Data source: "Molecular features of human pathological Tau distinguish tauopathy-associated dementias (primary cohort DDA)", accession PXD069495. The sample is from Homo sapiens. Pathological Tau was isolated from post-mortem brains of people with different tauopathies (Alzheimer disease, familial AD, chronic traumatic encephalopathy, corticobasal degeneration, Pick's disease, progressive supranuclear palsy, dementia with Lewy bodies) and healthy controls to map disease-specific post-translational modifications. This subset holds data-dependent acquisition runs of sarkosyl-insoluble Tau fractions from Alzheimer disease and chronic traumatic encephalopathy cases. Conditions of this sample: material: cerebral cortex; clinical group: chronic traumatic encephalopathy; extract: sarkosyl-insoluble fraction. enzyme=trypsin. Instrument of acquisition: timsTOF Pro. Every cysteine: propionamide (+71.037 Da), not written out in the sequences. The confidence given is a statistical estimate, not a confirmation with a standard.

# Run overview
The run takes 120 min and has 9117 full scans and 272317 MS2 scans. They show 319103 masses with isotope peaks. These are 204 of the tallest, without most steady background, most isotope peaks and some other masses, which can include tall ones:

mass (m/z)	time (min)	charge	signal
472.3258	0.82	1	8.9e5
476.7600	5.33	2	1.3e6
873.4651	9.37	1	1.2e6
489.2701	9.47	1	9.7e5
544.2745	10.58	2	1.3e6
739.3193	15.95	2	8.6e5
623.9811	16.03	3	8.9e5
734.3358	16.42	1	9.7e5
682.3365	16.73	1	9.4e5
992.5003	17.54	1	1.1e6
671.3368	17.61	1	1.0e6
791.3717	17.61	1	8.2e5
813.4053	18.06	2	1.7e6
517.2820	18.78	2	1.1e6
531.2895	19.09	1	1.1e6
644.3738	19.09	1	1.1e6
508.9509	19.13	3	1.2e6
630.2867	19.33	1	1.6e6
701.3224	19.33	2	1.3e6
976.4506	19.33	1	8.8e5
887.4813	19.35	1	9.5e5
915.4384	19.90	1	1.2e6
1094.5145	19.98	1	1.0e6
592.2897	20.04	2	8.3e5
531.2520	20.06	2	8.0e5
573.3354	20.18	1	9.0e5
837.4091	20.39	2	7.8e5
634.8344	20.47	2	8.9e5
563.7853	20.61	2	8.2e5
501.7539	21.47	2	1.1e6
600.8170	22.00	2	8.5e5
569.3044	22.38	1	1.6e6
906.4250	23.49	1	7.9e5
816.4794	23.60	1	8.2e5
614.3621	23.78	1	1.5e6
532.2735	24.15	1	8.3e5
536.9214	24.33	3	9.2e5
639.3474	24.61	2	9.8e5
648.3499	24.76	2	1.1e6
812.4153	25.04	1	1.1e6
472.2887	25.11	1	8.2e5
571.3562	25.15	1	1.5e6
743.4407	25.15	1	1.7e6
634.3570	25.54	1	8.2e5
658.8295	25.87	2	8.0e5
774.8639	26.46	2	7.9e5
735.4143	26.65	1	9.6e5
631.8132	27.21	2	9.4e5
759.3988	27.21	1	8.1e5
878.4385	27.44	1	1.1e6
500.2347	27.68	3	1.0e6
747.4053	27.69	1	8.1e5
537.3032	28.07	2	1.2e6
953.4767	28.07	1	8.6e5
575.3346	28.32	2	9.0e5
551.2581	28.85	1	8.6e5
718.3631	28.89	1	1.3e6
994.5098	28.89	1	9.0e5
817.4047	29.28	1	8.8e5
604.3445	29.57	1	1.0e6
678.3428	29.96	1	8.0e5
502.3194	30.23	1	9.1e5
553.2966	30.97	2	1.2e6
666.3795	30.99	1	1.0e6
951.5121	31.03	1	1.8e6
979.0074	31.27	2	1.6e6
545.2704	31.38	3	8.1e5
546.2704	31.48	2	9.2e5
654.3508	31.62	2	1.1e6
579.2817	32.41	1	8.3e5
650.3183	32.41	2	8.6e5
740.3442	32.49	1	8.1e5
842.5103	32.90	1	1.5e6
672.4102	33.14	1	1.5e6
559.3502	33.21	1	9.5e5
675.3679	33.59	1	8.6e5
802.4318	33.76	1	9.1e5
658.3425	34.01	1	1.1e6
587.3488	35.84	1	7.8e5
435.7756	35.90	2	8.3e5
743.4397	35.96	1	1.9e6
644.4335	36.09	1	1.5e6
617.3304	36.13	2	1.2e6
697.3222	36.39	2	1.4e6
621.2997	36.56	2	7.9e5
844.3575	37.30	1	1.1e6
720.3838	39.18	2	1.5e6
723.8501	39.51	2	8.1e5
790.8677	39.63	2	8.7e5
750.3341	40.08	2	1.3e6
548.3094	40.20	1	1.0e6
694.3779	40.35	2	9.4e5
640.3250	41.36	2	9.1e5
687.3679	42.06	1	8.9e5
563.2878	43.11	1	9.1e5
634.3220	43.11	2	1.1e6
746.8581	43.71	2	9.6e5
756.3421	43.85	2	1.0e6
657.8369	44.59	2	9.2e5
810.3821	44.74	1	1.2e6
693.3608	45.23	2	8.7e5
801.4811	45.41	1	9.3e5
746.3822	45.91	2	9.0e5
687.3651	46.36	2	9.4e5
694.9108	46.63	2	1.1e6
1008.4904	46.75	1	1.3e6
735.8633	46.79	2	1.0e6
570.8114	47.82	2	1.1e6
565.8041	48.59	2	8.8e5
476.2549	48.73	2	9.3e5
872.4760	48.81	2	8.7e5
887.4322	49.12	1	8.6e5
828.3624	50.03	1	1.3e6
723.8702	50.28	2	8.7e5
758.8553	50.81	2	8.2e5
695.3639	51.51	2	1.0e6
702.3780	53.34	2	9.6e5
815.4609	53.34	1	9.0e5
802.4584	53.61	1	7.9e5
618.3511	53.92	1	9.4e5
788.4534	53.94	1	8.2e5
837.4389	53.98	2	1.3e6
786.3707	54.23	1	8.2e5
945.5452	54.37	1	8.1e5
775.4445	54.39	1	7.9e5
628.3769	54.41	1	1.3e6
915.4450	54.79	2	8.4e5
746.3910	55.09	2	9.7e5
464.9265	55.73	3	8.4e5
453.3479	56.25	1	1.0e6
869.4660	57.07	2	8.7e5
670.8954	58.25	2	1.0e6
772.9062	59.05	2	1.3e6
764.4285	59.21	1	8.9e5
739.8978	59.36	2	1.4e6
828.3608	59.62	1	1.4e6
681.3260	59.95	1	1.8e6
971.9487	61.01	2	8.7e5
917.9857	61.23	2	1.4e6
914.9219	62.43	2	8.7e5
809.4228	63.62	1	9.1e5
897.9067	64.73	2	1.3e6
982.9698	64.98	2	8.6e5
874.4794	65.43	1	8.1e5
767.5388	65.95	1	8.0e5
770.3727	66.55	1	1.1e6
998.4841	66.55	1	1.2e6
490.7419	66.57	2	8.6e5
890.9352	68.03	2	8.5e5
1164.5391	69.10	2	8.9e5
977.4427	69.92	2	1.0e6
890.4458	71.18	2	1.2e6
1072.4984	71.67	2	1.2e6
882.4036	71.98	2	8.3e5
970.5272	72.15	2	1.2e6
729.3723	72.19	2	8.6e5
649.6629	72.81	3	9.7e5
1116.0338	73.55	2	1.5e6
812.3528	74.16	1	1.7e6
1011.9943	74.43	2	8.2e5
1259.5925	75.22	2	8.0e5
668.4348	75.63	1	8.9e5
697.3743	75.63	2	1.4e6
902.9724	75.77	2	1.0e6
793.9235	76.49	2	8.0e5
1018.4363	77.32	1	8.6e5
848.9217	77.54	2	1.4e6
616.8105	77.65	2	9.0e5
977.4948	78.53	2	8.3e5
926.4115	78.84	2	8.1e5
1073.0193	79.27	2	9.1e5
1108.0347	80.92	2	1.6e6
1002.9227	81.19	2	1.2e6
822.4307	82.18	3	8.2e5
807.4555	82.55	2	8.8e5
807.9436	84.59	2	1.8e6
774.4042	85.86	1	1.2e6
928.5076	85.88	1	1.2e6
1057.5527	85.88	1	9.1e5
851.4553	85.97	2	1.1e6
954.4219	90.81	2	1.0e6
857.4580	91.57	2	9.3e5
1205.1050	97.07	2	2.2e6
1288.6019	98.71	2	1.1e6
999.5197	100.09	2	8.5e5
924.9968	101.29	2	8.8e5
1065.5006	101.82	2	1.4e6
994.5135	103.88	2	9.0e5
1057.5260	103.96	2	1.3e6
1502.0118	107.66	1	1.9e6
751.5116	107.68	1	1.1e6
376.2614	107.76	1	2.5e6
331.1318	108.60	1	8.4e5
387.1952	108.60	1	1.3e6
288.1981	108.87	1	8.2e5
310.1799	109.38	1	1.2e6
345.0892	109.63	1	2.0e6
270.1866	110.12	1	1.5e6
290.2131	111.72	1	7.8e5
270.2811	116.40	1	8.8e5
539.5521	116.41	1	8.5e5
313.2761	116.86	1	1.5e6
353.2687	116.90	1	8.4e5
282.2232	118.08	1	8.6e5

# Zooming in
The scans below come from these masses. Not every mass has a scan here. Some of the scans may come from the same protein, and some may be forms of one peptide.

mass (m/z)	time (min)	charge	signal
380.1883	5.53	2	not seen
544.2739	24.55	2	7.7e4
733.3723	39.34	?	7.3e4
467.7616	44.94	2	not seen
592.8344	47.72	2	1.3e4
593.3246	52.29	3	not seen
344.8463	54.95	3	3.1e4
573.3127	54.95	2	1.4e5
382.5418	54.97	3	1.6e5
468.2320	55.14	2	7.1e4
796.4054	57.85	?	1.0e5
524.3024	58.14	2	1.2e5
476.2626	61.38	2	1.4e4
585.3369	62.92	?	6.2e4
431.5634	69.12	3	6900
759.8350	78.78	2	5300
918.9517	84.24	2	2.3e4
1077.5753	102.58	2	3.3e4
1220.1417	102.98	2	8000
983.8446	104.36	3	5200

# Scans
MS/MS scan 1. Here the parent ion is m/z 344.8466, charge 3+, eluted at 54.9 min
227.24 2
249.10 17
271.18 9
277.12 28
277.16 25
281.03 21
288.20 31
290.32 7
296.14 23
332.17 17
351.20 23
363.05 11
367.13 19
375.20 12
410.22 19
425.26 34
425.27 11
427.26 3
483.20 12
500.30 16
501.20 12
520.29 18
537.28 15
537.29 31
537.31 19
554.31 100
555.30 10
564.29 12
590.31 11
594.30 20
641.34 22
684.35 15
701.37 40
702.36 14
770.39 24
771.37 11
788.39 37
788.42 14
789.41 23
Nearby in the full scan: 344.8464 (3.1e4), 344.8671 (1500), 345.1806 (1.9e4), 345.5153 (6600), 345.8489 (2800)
Peptide call: PFSFEHIR
Match confidence: firm
Competing matches: none close
Source protein: V-type proton ATPase 116 kDa subunit a 1 (ATP6V0A1, Q93050)
Peak annotations:
y2-NH3 271.18
internal FE 277.12
y2 288.20
b3 332.17
y5(2+) 351.20
y3 425.26
y4-NH3 537.28
y4 554.31
y5-NH3 684.35
y5 701.37
y6-H2O 770.39
y6-NH3 771.37
y6 788.39

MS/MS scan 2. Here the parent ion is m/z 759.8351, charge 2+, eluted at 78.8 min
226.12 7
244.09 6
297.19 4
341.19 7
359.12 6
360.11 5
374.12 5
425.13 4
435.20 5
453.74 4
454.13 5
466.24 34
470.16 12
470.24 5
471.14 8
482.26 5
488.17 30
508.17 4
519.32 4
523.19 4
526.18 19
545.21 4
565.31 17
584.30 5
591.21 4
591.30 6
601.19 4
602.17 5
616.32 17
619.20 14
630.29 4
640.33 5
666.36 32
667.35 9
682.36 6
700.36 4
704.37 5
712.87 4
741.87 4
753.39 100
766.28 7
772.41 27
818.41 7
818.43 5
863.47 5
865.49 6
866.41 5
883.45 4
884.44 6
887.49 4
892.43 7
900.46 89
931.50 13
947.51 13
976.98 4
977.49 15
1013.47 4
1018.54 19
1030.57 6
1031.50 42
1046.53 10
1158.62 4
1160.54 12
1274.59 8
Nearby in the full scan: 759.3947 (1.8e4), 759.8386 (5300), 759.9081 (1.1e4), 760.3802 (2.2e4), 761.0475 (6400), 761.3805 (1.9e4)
Peptide call: N[+0.9840]ENEMFSTVFSGR
Match confidence: tentative
Competing matches: NEN[+0.9840]EMFSTVFSGR - tentative
Source protein: V-type proton ATPase 116 kDa subunit a 1 (ATP6V0A1, Q93050)
Peak annotations, assuming the first:
internal EN 244.09
b3 359.12
y4 466.24
b4-H2O 470.16
b4-NH3 471.14
b4 488.17
y5 565.31
a5 591.21
b5-H2O 601.19
b5-NH3 602.17
b5 619.20
y6 666.36
y7 753.39
b6 766.28
y8 900.46
y9-H2O 1013.47
y9 1031.50
y10 1160.54
y11 1274.59

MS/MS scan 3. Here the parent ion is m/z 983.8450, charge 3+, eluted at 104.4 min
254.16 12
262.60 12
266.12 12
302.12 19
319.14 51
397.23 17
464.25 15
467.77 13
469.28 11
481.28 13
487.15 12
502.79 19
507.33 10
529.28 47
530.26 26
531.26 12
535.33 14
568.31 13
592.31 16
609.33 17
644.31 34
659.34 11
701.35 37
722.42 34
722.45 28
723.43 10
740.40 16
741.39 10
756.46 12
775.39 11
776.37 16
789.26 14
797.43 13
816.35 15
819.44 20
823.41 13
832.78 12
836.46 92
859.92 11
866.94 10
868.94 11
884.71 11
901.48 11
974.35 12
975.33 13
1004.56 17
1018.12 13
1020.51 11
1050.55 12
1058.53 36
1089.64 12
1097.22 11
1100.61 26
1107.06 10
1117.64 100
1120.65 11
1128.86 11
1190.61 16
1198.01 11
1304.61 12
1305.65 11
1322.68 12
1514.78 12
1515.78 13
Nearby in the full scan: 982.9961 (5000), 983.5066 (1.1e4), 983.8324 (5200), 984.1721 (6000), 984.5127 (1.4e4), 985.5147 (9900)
Peptide call: GNPVLQLNPALPGVFGGPYPFGIDPIWN
Match confidence: good
Competing matches: none close
Source protein: V-type proton ATPase 116 kDa subunit a 1 (ATP6V0A1, Q93050)
Peak annotations:
y2 319.14
b5-NH3 464.25
internal LQLN 469.28
b5 481.28
y4 529.28
internal PFGID 530.26
internal PALPGV 535.33
b6-NH3 592.31
b6 609.33
y5 644.31
b7 722.42
b8-NH3 819.44
b8 836.46
b10 1004.56
y9 1058.53
a11 1089.64
b11-NH3 1100.61
b11 1117.64

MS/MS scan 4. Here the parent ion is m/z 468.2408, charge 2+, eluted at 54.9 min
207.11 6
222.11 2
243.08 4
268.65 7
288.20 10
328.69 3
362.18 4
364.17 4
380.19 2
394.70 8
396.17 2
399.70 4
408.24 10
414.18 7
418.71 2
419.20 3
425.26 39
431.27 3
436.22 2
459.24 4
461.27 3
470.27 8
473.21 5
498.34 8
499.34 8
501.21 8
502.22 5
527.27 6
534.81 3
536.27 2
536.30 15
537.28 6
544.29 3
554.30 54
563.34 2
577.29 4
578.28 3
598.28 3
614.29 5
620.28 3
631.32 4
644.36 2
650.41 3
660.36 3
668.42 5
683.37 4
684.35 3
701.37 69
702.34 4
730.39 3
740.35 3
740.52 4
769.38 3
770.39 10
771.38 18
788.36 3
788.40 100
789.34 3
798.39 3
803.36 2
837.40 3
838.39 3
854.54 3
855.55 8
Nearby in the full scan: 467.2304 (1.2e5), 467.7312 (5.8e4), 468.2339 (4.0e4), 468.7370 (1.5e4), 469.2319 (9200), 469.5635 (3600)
Against scan 1, the neutral mass is about 97.05 Da lighter. The peaks in common include scan 1's y2, y3, y4, y5 and y6.
Peptide call: FSFEHIR
Match confidence: firm
Competing matches: none close
Source protein: V-type proton ATPase 116 kDa subunit a 1 (ATP6V0A1, Q93050)
Peak annotations:
a2 207.11
y4-H2O(2+) 268.65
y2 288.20
internal EHI-H2O 362.18
b3-H2O 364.17
internal EHI 380.19
y6(2+) 394.70
internal FEH-H2O 396.17
y3-NH3 408.24
internal FEH 414.18
y3 425.26
precursor-H2O(2+) 459.24
internal SFEH 501.21
y4-H2O 536.30
y4-NH3 537.28
y4 554.30
y5-H2O 683.37
y5-NH3 684.35
y5 701.37
y6-H2O 770.39
y6-NH3 771.38
y6 788.40

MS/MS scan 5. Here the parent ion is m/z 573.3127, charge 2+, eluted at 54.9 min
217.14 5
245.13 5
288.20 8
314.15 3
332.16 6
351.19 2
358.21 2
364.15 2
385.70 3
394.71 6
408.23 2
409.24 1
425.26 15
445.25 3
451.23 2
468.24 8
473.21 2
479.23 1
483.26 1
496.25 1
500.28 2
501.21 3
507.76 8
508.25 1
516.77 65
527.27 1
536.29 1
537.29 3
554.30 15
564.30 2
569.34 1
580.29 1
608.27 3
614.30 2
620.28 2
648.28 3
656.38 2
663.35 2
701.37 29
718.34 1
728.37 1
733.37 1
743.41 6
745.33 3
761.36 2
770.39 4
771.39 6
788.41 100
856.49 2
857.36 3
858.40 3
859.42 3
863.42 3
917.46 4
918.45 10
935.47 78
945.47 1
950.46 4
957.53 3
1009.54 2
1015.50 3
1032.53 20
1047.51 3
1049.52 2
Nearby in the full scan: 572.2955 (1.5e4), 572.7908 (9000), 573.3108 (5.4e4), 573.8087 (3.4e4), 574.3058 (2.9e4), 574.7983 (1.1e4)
Against scan 1, this peptide measures about 113.09 Da heavier. The two peak together, so the shorter may have broken off the longer in the ion source. The peaks in common include that scan's y2, y3, y4, y5, y5(2+) and y6. Shifted by that mass: that scan's b3 to 445.25 (b4 here).
Peptide call: LPFSFEHIR
Match confidence: firm
Competing matches: none close
Source protein: V-type proton ATPase 116 kDa subunit a 1 (ATP6V0A1, Q93050)
Peak annotations:
internal PF-CO 217.14
internal PF 245.13
y2 288.20
internal PFS-H2O 314.15
internal PFS 332.16
y5(2+) 351.19
b3 358.21
internal SFE 364.15
y6-H2O(2+) 385.70
y6(2+) 394.71
y3-NH3 408.23
y3 425.26
b4 445.25
y7(2+) 468.24
internal PFSF 479.23
internal SFEH 501.21
y8-H2O(2+) 507.76
y8-NH3(2+) 508.25
y8(2+) 516.77
internal FEHI 527.27
y4-H2O 536.29
y4-NH3 537.29
y4 554.30
precursor-H2O(2+) 564.30
internal PFSFE 608.27
y5 701.37
internal PFSFEH 745.33
y6-H2O 770.39
y6-NH3 771.39
y6 788.41
y7-H2O 917.46
y7-NH3 918.45
y7 935.47
y8-NH3 1015.50
y8 1032.53

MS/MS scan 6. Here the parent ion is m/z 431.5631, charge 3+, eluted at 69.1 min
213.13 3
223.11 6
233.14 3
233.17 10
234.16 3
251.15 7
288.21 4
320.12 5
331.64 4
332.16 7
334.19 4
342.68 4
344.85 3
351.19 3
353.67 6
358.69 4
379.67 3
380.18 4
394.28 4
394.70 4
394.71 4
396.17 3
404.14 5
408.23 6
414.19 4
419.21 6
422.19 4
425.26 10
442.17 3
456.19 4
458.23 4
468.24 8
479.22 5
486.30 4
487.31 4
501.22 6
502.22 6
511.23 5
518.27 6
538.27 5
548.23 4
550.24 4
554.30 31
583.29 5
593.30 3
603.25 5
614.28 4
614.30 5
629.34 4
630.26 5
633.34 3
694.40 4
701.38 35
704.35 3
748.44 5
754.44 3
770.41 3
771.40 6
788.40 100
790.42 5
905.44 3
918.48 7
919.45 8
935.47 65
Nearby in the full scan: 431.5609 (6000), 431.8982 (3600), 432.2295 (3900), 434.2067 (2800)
Relative to scan 5, this peptide measures about 147.06 Da heavier. Shared peaks include scan 5's y3, y4, y5, y5(2+), y6, y6(2+), y7 and y7(2+).
Peptide call: FLPFSFEHIR
Match confidence: firm
Competing matches: none close
Source protein: V-type proton ATPase 116 kDa subunit a 1 (ATP6V0A1, Q93050)
Peak annotations:
internal HI 251.15
y2 288.21
internal PFS 332.16
y8(3+) 344.85
y5(2+) 351.19
y6(2+) 394.70
y3-NH3 408.23
y3 425.26
y7(2+) 468.24
y4 554.30
y5 701.38
y6 788.40
y7 935.47

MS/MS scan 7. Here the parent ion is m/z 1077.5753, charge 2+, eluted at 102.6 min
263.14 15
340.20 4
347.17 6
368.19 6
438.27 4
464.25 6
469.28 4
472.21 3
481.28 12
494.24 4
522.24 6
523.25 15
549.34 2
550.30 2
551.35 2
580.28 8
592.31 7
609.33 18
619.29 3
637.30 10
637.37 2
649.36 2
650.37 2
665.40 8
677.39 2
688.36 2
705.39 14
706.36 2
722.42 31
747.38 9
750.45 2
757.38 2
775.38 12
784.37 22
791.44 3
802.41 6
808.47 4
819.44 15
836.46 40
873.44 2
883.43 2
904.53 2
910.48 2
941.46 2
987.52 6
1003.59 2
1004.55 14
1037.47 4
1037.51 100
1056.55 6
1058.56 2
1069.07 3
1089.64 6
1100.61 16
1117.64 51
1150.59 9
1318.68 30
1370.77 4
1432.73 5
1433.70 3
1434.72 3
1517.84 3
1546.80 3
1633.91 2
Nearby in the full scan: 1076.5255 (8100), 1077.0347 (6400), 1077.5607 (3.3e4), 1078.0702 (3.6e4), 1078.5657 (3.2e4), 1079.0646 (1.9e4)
Compared with scan 3, the neutral mass is about 795.38 Da lighter. Shared peaks include that scan's b5, b6, b7, b8, b10 and b11.
Peptide call: GNPVLQLNPALPGVFGGPYPF
Match confidence: firm
Competing matches: none close
Source protein: V-type proton ATPase 116 kDa subunit a 1 (ATP6V0A1, Q93050)
Peak annotations:
y2 263.14
a4 340.20
b4 368.19
b5-NH3 464.25
internal LQLN 469.28
b5 481.28
y4 523.25
internal PVLQL 551.35
y5 580.28
b6-NH3 592.31
b6 609.33
y6 637.30
internal PVLQLN 665.40
b7-NH3 705.39
b7 722.42
y7 784.37
a8 808.47
b8-NH3 819.44
b8 836.46
y8 883.43
b10-NH3 987.52
b10 1004.55
y10 1037.51
a11 1089.64
b11-NH3 1100.61
b11 1117.64
y11 1150.59
y13 1318.68
b14 1370.77
y14 1432.73
b15 1517.84

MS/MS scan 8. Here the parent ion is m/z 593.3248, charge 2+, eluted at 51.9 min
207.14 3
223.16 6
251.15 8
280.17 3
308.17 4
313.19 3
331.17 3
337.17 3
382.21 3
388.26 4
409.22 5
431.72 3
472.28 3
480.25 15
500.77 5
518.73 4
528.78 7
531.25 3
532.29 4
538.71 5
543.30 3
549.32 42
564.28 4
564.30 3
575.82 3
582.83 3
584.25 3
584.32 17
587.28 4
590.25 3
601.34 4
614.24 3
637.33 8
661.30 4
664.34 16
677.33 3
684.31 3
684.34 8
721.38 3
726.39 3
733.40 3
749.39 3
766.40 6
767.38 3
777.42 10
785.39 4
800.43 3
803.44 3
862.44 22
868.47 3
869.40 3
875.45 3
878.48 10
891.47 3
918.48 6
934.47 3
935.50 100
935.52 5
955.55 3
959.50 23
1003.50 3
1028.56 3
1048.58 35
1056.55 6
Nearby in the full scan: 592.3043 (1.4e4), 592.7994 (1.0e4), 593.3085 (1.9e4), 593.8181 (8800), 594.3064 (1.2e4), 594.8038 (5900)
Peptide call: HLGTLN[+0.9840]FGGIR
Match confidence: firm
Competing matches: none close
Source protein: V-type proton ATPase 116 kDa subunit a 1 (ATP6V0A1, Q93050)
Peak annotations:
a2 223.16
b2 251.15
b3 308.17
b4 409.22
y5-NH3 532.29
y5 549.32
precursor-H2O(2+) 584.32
b6 637.33
y6 664.34
b7-H2O 766.40
b7-NH3 767.38
y7 777.42
y8 878.48
y9-NH3 918.48
y9 935.50
y10 1048.58

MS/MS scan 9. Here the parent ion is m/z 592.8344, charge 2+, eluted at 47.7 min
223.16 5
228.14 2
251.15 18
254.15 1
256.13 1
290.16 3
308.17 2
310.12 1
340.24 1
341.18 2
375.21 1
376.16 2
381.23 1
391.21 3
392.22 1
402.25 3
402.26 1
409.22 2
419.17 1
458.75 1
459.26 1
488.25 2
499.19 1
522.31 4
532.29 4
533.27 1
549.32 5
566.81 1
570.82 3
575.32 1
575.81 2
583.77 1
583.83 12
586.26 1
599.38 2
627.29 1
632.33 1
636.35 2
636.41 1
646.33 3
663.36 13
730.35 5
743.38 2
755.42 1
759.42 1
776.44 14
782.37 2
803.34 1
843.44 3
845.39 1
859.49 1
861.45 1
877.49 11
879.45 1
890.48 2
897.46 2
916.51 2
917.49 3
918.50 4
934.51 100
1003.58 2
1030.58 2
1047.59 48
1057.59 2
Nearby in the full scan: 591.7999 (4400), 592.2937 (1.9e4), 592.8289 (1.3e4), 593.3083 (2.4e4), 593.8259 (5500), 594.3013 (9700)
Relative to scan 8, the neutral mass is about 0.98 Da lighter. The peaks in common include scan 8's b2, b3, b4 and y5. Shifted by that mass: that scan's b6 to 636.35, y6 to 663.36, y7 to 776.44, y8 to 877.49, y9 to 934.51.
Peptide call: HLGTLNFGGIR
Match confidence: firm
Competing matches: none close
Source protein: V-type proton ATPase 116 kDa subunit a 1 (ATP6V0A1, Q93050)
Peak annotations:
a2 223.16
b2 251.15
b3-H2O 290.16
b3 308.17
internal LNF 375.21
internal NFGG 376.16
a4 381.23
b4-H2O 391.21
y4 402.25
b4 409.22
y9-H2O(2+) 458.75
b5 522.31
y5-NH3 532.29
y5 549.32
precursor-H2O(2+) 583.83
b6 636.35
y6-NH3 646.33
y6 663.36
y7-NH3 759.42
y7 776.44
y8-H2O 859.49
y8 877.49
b9-H2O 879.45
b9 897.46
y9-H2O 916.51
y9-NH3 917.49
y9 934.51
y10-NH3 1030.58
y10 1047.59

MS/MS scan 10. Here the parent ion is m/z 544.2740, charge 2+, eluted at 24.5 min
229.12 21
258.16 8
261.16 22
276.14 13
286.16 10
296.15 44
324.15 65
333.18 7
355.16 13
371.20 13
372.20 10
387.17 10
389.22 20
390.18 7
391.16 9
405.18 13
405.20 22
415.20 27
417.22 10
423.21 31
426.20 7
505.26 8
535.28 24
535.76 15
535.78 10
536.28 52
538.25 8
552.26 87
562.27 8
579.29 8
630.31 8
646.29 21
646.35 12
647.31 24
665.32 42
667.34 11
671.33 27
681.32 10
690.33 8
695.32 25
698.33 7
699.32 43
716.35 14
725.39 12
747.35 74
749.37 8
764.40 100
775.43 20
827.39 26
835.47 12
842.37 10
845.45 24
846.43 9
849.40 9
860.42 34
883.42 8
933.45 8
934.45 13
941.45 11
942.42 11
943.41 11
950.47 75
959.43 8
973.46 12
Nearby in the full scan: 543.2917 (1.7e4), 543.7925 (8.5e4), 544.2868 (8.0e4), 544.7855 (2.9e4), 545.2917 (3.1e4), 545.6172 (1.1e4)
Peptide call: HWVEFQNK
Match confidence: firm
Competing matches: none close
Source protein: V-type proton ATPase 116 kDa subunit a 1 (ATP6V0A1, Q93050) (or a close relative)
Peak annotations:
internal VE 229.12
internal WV-CO 258.16
y2 261.16
internal WV 286.16
a2 296.15
b2 324.15
y3-H2O 371.20
y3 389.22
internal FQN 390.18
b3-H2O 405.20
internal WVE 415.20
b3 423.21
precursor-NH3(2+) 535.76
y4 536.28
b4 552.26
internal WVEF 562.27
y5-H2O 647.31
y5 665.32
a5 671.33
b5-H2O 681.32
b5 699.32
y6 764.40
b6 827.39
y7-NH3 933.45
y7 950.47

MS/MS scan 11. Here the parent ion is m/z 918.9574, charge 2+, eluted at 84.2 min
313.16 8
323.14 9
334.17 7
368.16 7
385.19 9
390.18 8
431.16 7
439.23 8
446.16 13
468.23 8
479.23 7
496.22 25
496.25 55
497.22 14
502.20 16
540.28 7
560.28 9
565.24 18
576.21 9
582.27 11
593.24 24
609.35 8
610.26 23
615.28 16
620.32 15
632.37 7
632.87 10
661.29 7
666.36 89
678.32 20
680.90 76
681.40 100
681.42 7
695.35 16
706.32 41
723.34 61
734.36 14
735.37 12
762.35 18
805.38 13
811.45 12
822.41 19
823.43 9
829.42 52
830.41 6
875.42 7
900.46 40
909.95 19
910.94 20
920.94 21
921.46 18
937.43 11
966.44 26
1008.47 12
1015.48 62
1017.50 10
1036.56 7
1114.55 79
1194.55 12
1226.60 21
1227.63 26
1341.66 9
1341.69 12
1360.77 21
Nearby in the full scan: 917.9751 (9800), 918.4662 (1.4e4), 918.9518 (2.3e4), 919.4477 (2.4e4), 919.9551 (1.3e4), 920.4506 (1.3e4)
Peptide call: YGFQNIVDAYGIGTYR
Match confidence: firm
Competing matches: none close
Source protein: V-type proton ATPase 116 kDa subunit a 1 (ATP6V0A1, Q93050)
Peak annotations:
b3 368.16
internal FQN 390.18
y3 439.23
a4 468.23
y4-NH3 479.23
b4 496.22
y4 496.25
a5 582.27
b5-NH3 593.24
y5 609.35
b5 610.26
y6 666.36
a6 695.35
b6-NH3 706.32
b6 723.34
y13(2+) 735.37
b7-NH3 805.38
b7 822.41
y7 829.42
y8 900.46
precursor-H2O(2+) 909.95
b8 937.43
b9 1008.47
y9 1015.48
y10 1114.55
y11 1227.63
b12 1341.66
y12 1341.69

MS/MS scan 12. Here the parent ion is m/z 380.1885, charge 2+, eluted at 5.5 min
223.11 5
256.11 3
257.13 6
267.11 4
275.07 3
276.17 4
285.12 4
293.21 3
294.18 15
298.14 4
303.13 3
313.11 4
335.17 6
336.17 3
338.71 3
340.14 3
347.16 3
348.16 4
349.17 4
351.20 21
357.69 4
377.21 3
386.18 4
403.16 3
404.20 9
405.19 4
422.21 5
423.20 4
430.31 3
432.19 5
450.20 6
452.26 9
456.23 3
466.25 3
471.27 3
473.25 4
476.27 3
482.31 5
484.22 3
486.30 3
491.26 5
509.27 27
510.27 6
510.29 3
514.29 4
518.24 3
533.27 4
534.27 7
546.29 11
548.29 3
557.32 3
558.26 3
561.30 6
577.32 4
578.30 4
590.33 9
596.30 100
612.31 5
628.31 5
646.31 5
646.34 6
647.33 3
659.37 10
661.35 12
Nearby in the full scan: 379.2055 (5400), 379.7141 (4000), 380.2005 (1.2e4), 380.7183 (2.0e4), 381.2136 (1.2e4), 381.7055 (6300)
Peptide call: YSGTGFK
Match confidence: firm
Competing matches: none close
Source protein: V-type proton ATPase 116 kDa subunit a 1 (ATP6V0A1, Q93050)
Peak annotations:
y2-H2O 276.17
y2 294.18
internal SGTG 303.13
y3 351.20
y5-H2O 491.26
y5 509.27
y6-H2O 578.30
y6 596.30

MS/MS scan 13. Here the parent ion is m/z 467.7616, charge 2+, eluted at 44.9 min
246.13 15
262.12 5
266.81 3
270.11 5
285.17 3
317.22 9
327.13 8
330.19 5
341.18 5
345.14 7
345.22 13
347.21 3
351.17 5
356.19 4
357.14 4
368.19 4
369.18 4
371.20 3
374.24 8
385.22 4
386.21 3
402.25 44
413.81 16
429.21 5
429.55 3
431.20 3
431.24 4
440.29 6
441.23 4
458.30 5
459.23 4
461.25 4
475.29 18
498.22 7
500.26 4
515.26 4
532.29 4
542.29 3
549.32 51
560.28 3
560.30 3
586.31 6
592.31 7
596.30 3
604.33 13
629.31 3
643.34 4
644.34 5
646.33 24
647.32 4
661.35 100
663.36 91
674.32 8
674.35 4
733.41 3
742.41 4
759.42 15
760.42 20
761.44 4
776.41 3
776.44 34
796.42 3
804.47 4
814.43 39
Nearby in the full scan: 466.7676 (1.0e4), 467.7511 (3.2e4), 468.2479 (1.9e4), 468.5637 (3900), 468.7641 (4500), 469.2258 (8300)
Compared with scan 9, this peptide measures about 250.15 Da lighter. Shared peaks include scan 9's y4, y5, y6 and y7.
Peptide call: GTLNFGGIR
Match confidence: firm
Competing matches: none close
Source protein: V-type proton ATPase 116 kDa subunit a 1 (ATP6V0A1, Q93050)
Peak annotations:
internal NF 262.12
y3 345.22
b4-H2O 368.19
b4-NH3 369.18
y4-NH3 385.22
y4 402.25
b5-H2O 515.26
y5-NH3 532.29
y5 549.32
y6-NH3 646.33
y6 663.36
y7-NH3 759.42
y7 776.44

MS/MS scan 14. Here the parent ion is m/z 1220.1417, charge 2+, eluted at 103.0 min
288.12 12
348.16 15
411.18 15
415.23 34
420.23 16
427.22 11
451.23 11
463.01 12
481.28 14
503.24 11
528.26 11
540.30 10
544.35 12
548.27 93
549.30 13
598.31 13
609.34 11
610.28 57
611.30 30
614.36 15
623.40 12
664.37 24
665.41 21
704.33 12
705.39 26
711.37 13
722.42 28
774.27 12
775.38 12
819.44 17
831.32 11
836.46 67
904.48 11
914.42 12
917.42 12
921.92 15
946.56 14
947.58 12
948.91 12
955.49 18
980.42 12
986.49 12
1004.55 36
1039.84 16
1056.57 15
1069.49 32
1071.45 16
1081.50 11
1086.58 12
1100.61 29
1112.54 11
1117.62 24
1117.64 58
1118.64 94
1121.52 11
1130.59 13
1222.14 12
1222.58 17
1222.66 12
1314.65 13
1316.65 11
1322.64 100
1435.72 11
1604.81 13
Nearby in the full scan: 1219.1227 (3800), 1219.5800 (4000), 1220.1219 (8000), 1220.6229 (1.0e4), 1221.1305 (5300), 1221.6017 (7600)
Compared with scan 7, the neutral mass is about 285.13 Da heavier. The peaks in common include that scan's b5, b6, b7, b8, b10 and b11. Moved by the same mass: scan 7's y2 to 548.27 (y5 here), y7 to 1069.49 (y10 here), y10 to 1322.64 (y13 here), y11 to 1435.72 (y14 here).
Peptide call: GNPVLQLNPALPGVFGGPYPFGID
Match confidence: good
Competing matches: none close
Source protein: V-type proton ATPase 116 kDa subunit a 1 (ATP6V0A1, Q93050)
Peak annotations:
internal PFGI 415.23
b5 481.28
y5 548.27
b6 609.34
b7-NH3 705.39
b7 722.42
b8-NH3 819.44
b8 836.46
b10 1004.55
y10 1069.49
b11-NH3 1100.61
b11 1117.64
y13 1322.64
y14 1435.72

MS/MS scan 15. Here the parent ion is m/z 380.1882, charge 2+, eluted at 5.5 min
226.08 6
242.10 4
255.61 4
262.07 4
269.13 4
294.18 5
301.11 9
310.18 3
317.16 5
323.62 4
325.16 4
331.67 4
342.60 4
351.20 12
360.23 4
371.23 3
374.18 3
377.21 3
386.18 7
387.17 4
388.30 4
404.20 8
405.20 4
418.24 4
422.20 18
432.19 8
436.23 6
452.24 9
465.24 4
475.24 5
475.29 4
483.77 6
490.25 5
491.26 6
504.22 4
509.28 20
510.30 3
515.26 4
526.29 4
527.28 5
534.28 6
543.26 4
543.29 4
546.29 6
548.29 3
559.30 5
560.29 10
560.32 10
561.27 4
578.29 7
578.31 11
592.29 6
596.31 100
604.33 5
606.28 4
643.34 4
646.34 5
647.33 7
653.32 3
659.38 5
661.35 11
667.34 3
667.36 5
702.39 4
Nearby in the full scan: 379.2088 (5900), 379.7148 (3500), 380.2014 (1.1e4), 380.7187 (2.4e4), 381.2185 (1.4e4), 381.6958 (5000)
The same precursor as scan 12 and at about the same time. Shared peaks include scan 12's y2, y3, y5 and y6.
Peptide call: YSGTGFK
Match confidence: firm
Competing matches: none close
Source protein: V-type proton ATPase 116 kDa subunit a 1 (ATP6V0A1, Q93050)
Peak annotations:
y2 294.18
y3 351.20
y4 452.24
y5-H2O 491.26
y5 509.28
y6-H2O 578.29
y6 596.31

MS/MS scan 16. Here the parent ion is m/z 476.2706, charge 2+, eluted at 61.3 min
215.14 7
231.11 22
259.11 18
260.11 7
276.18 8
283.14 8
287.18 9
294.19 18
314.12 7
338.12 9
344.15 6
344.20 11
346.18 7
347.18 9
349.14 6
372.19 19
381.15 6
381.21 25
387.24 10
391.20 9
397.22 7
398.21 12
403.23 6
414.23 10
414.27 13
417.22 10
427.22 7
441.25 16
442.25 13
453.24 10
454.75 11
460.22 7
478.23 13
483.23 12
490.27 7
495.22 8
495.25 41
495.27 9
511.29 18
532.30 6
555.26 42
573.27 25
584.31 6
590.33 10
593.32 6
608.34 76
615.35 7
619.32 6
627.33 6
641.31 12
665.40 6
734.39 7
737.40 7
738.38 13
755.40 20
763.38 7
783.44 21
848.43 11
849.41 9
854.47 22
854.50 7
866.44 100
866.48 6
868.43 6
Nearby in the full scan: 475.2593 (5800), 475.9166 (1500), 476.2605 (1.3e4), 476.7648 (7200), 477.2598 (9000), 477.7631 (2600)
Peptide call: LT[-18.0106]FLNSFK
Match confidence: good
Competing matches: none close
Source protein: V-type proton ATPase 116 kDa subunit a 1 (ATP6V0A1, Q93050) (or a close relative)
Peak annotations:
y2 294.19
b3 344.20
y3 381.21
y4-NH3 478.23
y4 495.25
y5-H2O 590.33
y5 608.34
y6-H2O 737.40
y6-NH3 738.38
y6 755.40

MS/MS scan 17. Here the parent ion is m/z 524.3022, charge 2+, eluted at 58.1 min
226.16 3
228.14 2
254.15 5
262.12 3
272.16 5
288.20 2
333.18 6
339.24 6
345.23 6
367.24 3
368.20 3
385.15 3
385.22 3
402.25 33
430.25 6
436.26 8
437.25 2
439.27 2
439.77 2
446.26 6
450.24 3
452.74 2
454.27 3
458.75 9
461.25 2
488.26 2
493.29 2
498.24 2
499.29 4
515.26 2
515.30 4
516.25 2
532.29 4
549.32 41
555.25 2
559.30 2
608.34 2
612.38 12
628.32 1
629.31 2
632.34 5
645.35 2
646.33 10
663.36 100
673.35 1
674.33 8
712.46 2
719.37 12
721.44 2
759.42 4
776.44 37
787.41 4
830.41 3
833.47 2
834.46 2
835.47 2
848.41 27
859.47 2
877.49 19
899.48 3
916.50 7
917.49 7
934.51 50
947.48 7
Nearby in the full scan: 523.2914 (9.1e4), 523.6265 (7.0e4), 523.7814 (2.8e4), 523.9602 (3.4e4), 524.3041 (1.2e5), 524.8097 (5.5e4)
Relative to scan 13, this peptide measures about 113.08 Da heavier. Recurring here: that scan's y3, y4, y5, y6 and y7.
Peptide call: LGTLNFGGIR
Match confidence: firm
Competing matches: none close
Source protein: V-type proton ATPase 116 kDa subunit a 1 (ATP6V0A1, Q93050)
Peak annotations:
b3-H2O 254.15
internal NF 262.12
b3 272.16
y2 288.20
y3 345.23
b4-H2O 367.24
y4-NH3 385.22
y4 402.25
y8-H2O(2+) 430.25
y9-H2O(2+) 458.75
b5 499.29
precursor-H2O(2+) 515.30
y5-NH3 532.29
y5 549.32
y6-NH3 646.33
y6 663.36
y7-NH3 759.42
y7 776.44
y8-H2O 859.47
y8 877.49
y9-H2O 916.50
y9-NH3 917.49
y9 934.51

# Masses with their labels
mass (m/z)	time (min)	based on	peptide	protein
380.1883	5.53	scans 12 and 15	YSGTGFK	ATP6V0A1
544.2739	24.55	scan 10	HWVEFQNK	ATP6V0A1 (or a close relative)
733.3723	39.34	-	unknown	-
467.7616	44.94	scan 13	GTLNFGGIR	ATP6V0A1
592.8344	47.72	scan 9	HLGTLNFGGIR	ATP6V0A1
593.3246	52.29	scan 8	HLGTLN[+0.9840]FGGIR	ATP6V0A1
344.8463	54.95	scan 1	PFSFEHIR	ATP6V0A1
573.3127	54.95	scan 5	LPFSFEHIR	ATP6V0A1
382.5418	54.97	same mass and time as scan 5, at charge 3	LPFSFEHIR	ATP6V0A1
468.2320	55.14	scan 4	FSFEHIR	ATP6V0A1
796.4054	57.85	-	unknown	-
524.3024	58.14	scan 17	LGTLNFGGIR	ATP6V0A1
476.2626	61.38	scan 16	LT[-18.0106]FLNSFK	ATP6V0A1 (or a close relative)
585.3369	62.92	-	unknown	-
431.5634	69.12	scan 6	FLPFSFEHIR	ATP6V0A1
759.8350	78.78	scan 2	N[+0.9840]ENEMFSTVFSGR (site uncertain)	ATP6V0A1
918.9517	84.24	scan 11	YGFQNIVDAYGIGTYR	ATP6V0A1
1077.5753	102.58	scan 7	GNPVLQLNPALPGVFGGPYPF	ATP6V0A1
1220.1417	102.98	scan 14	GNPVLQLNPALPGVFGGPYPFGID	ATP6V0A1
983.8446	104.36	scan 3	GNPVLQLNPALPGVFGGPYPFGIDPIWN	ATP6V0A1

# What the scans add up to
- Scans 1, 2, 3, 4, 5, 6, 7, 8, 9, 10, 11, 12, 13, 14, 15, 16 and 17: 15 peptides of V-type proton ATPase 116 kDa subunit a 1 (ATP6V0A1, Q93050). These scans cover residues 372-387, 435-447, 496-523, 529-536, 667-677, 806-813 and 815-831 of its 837 residues. 2 of the peptides could also come from a close relative.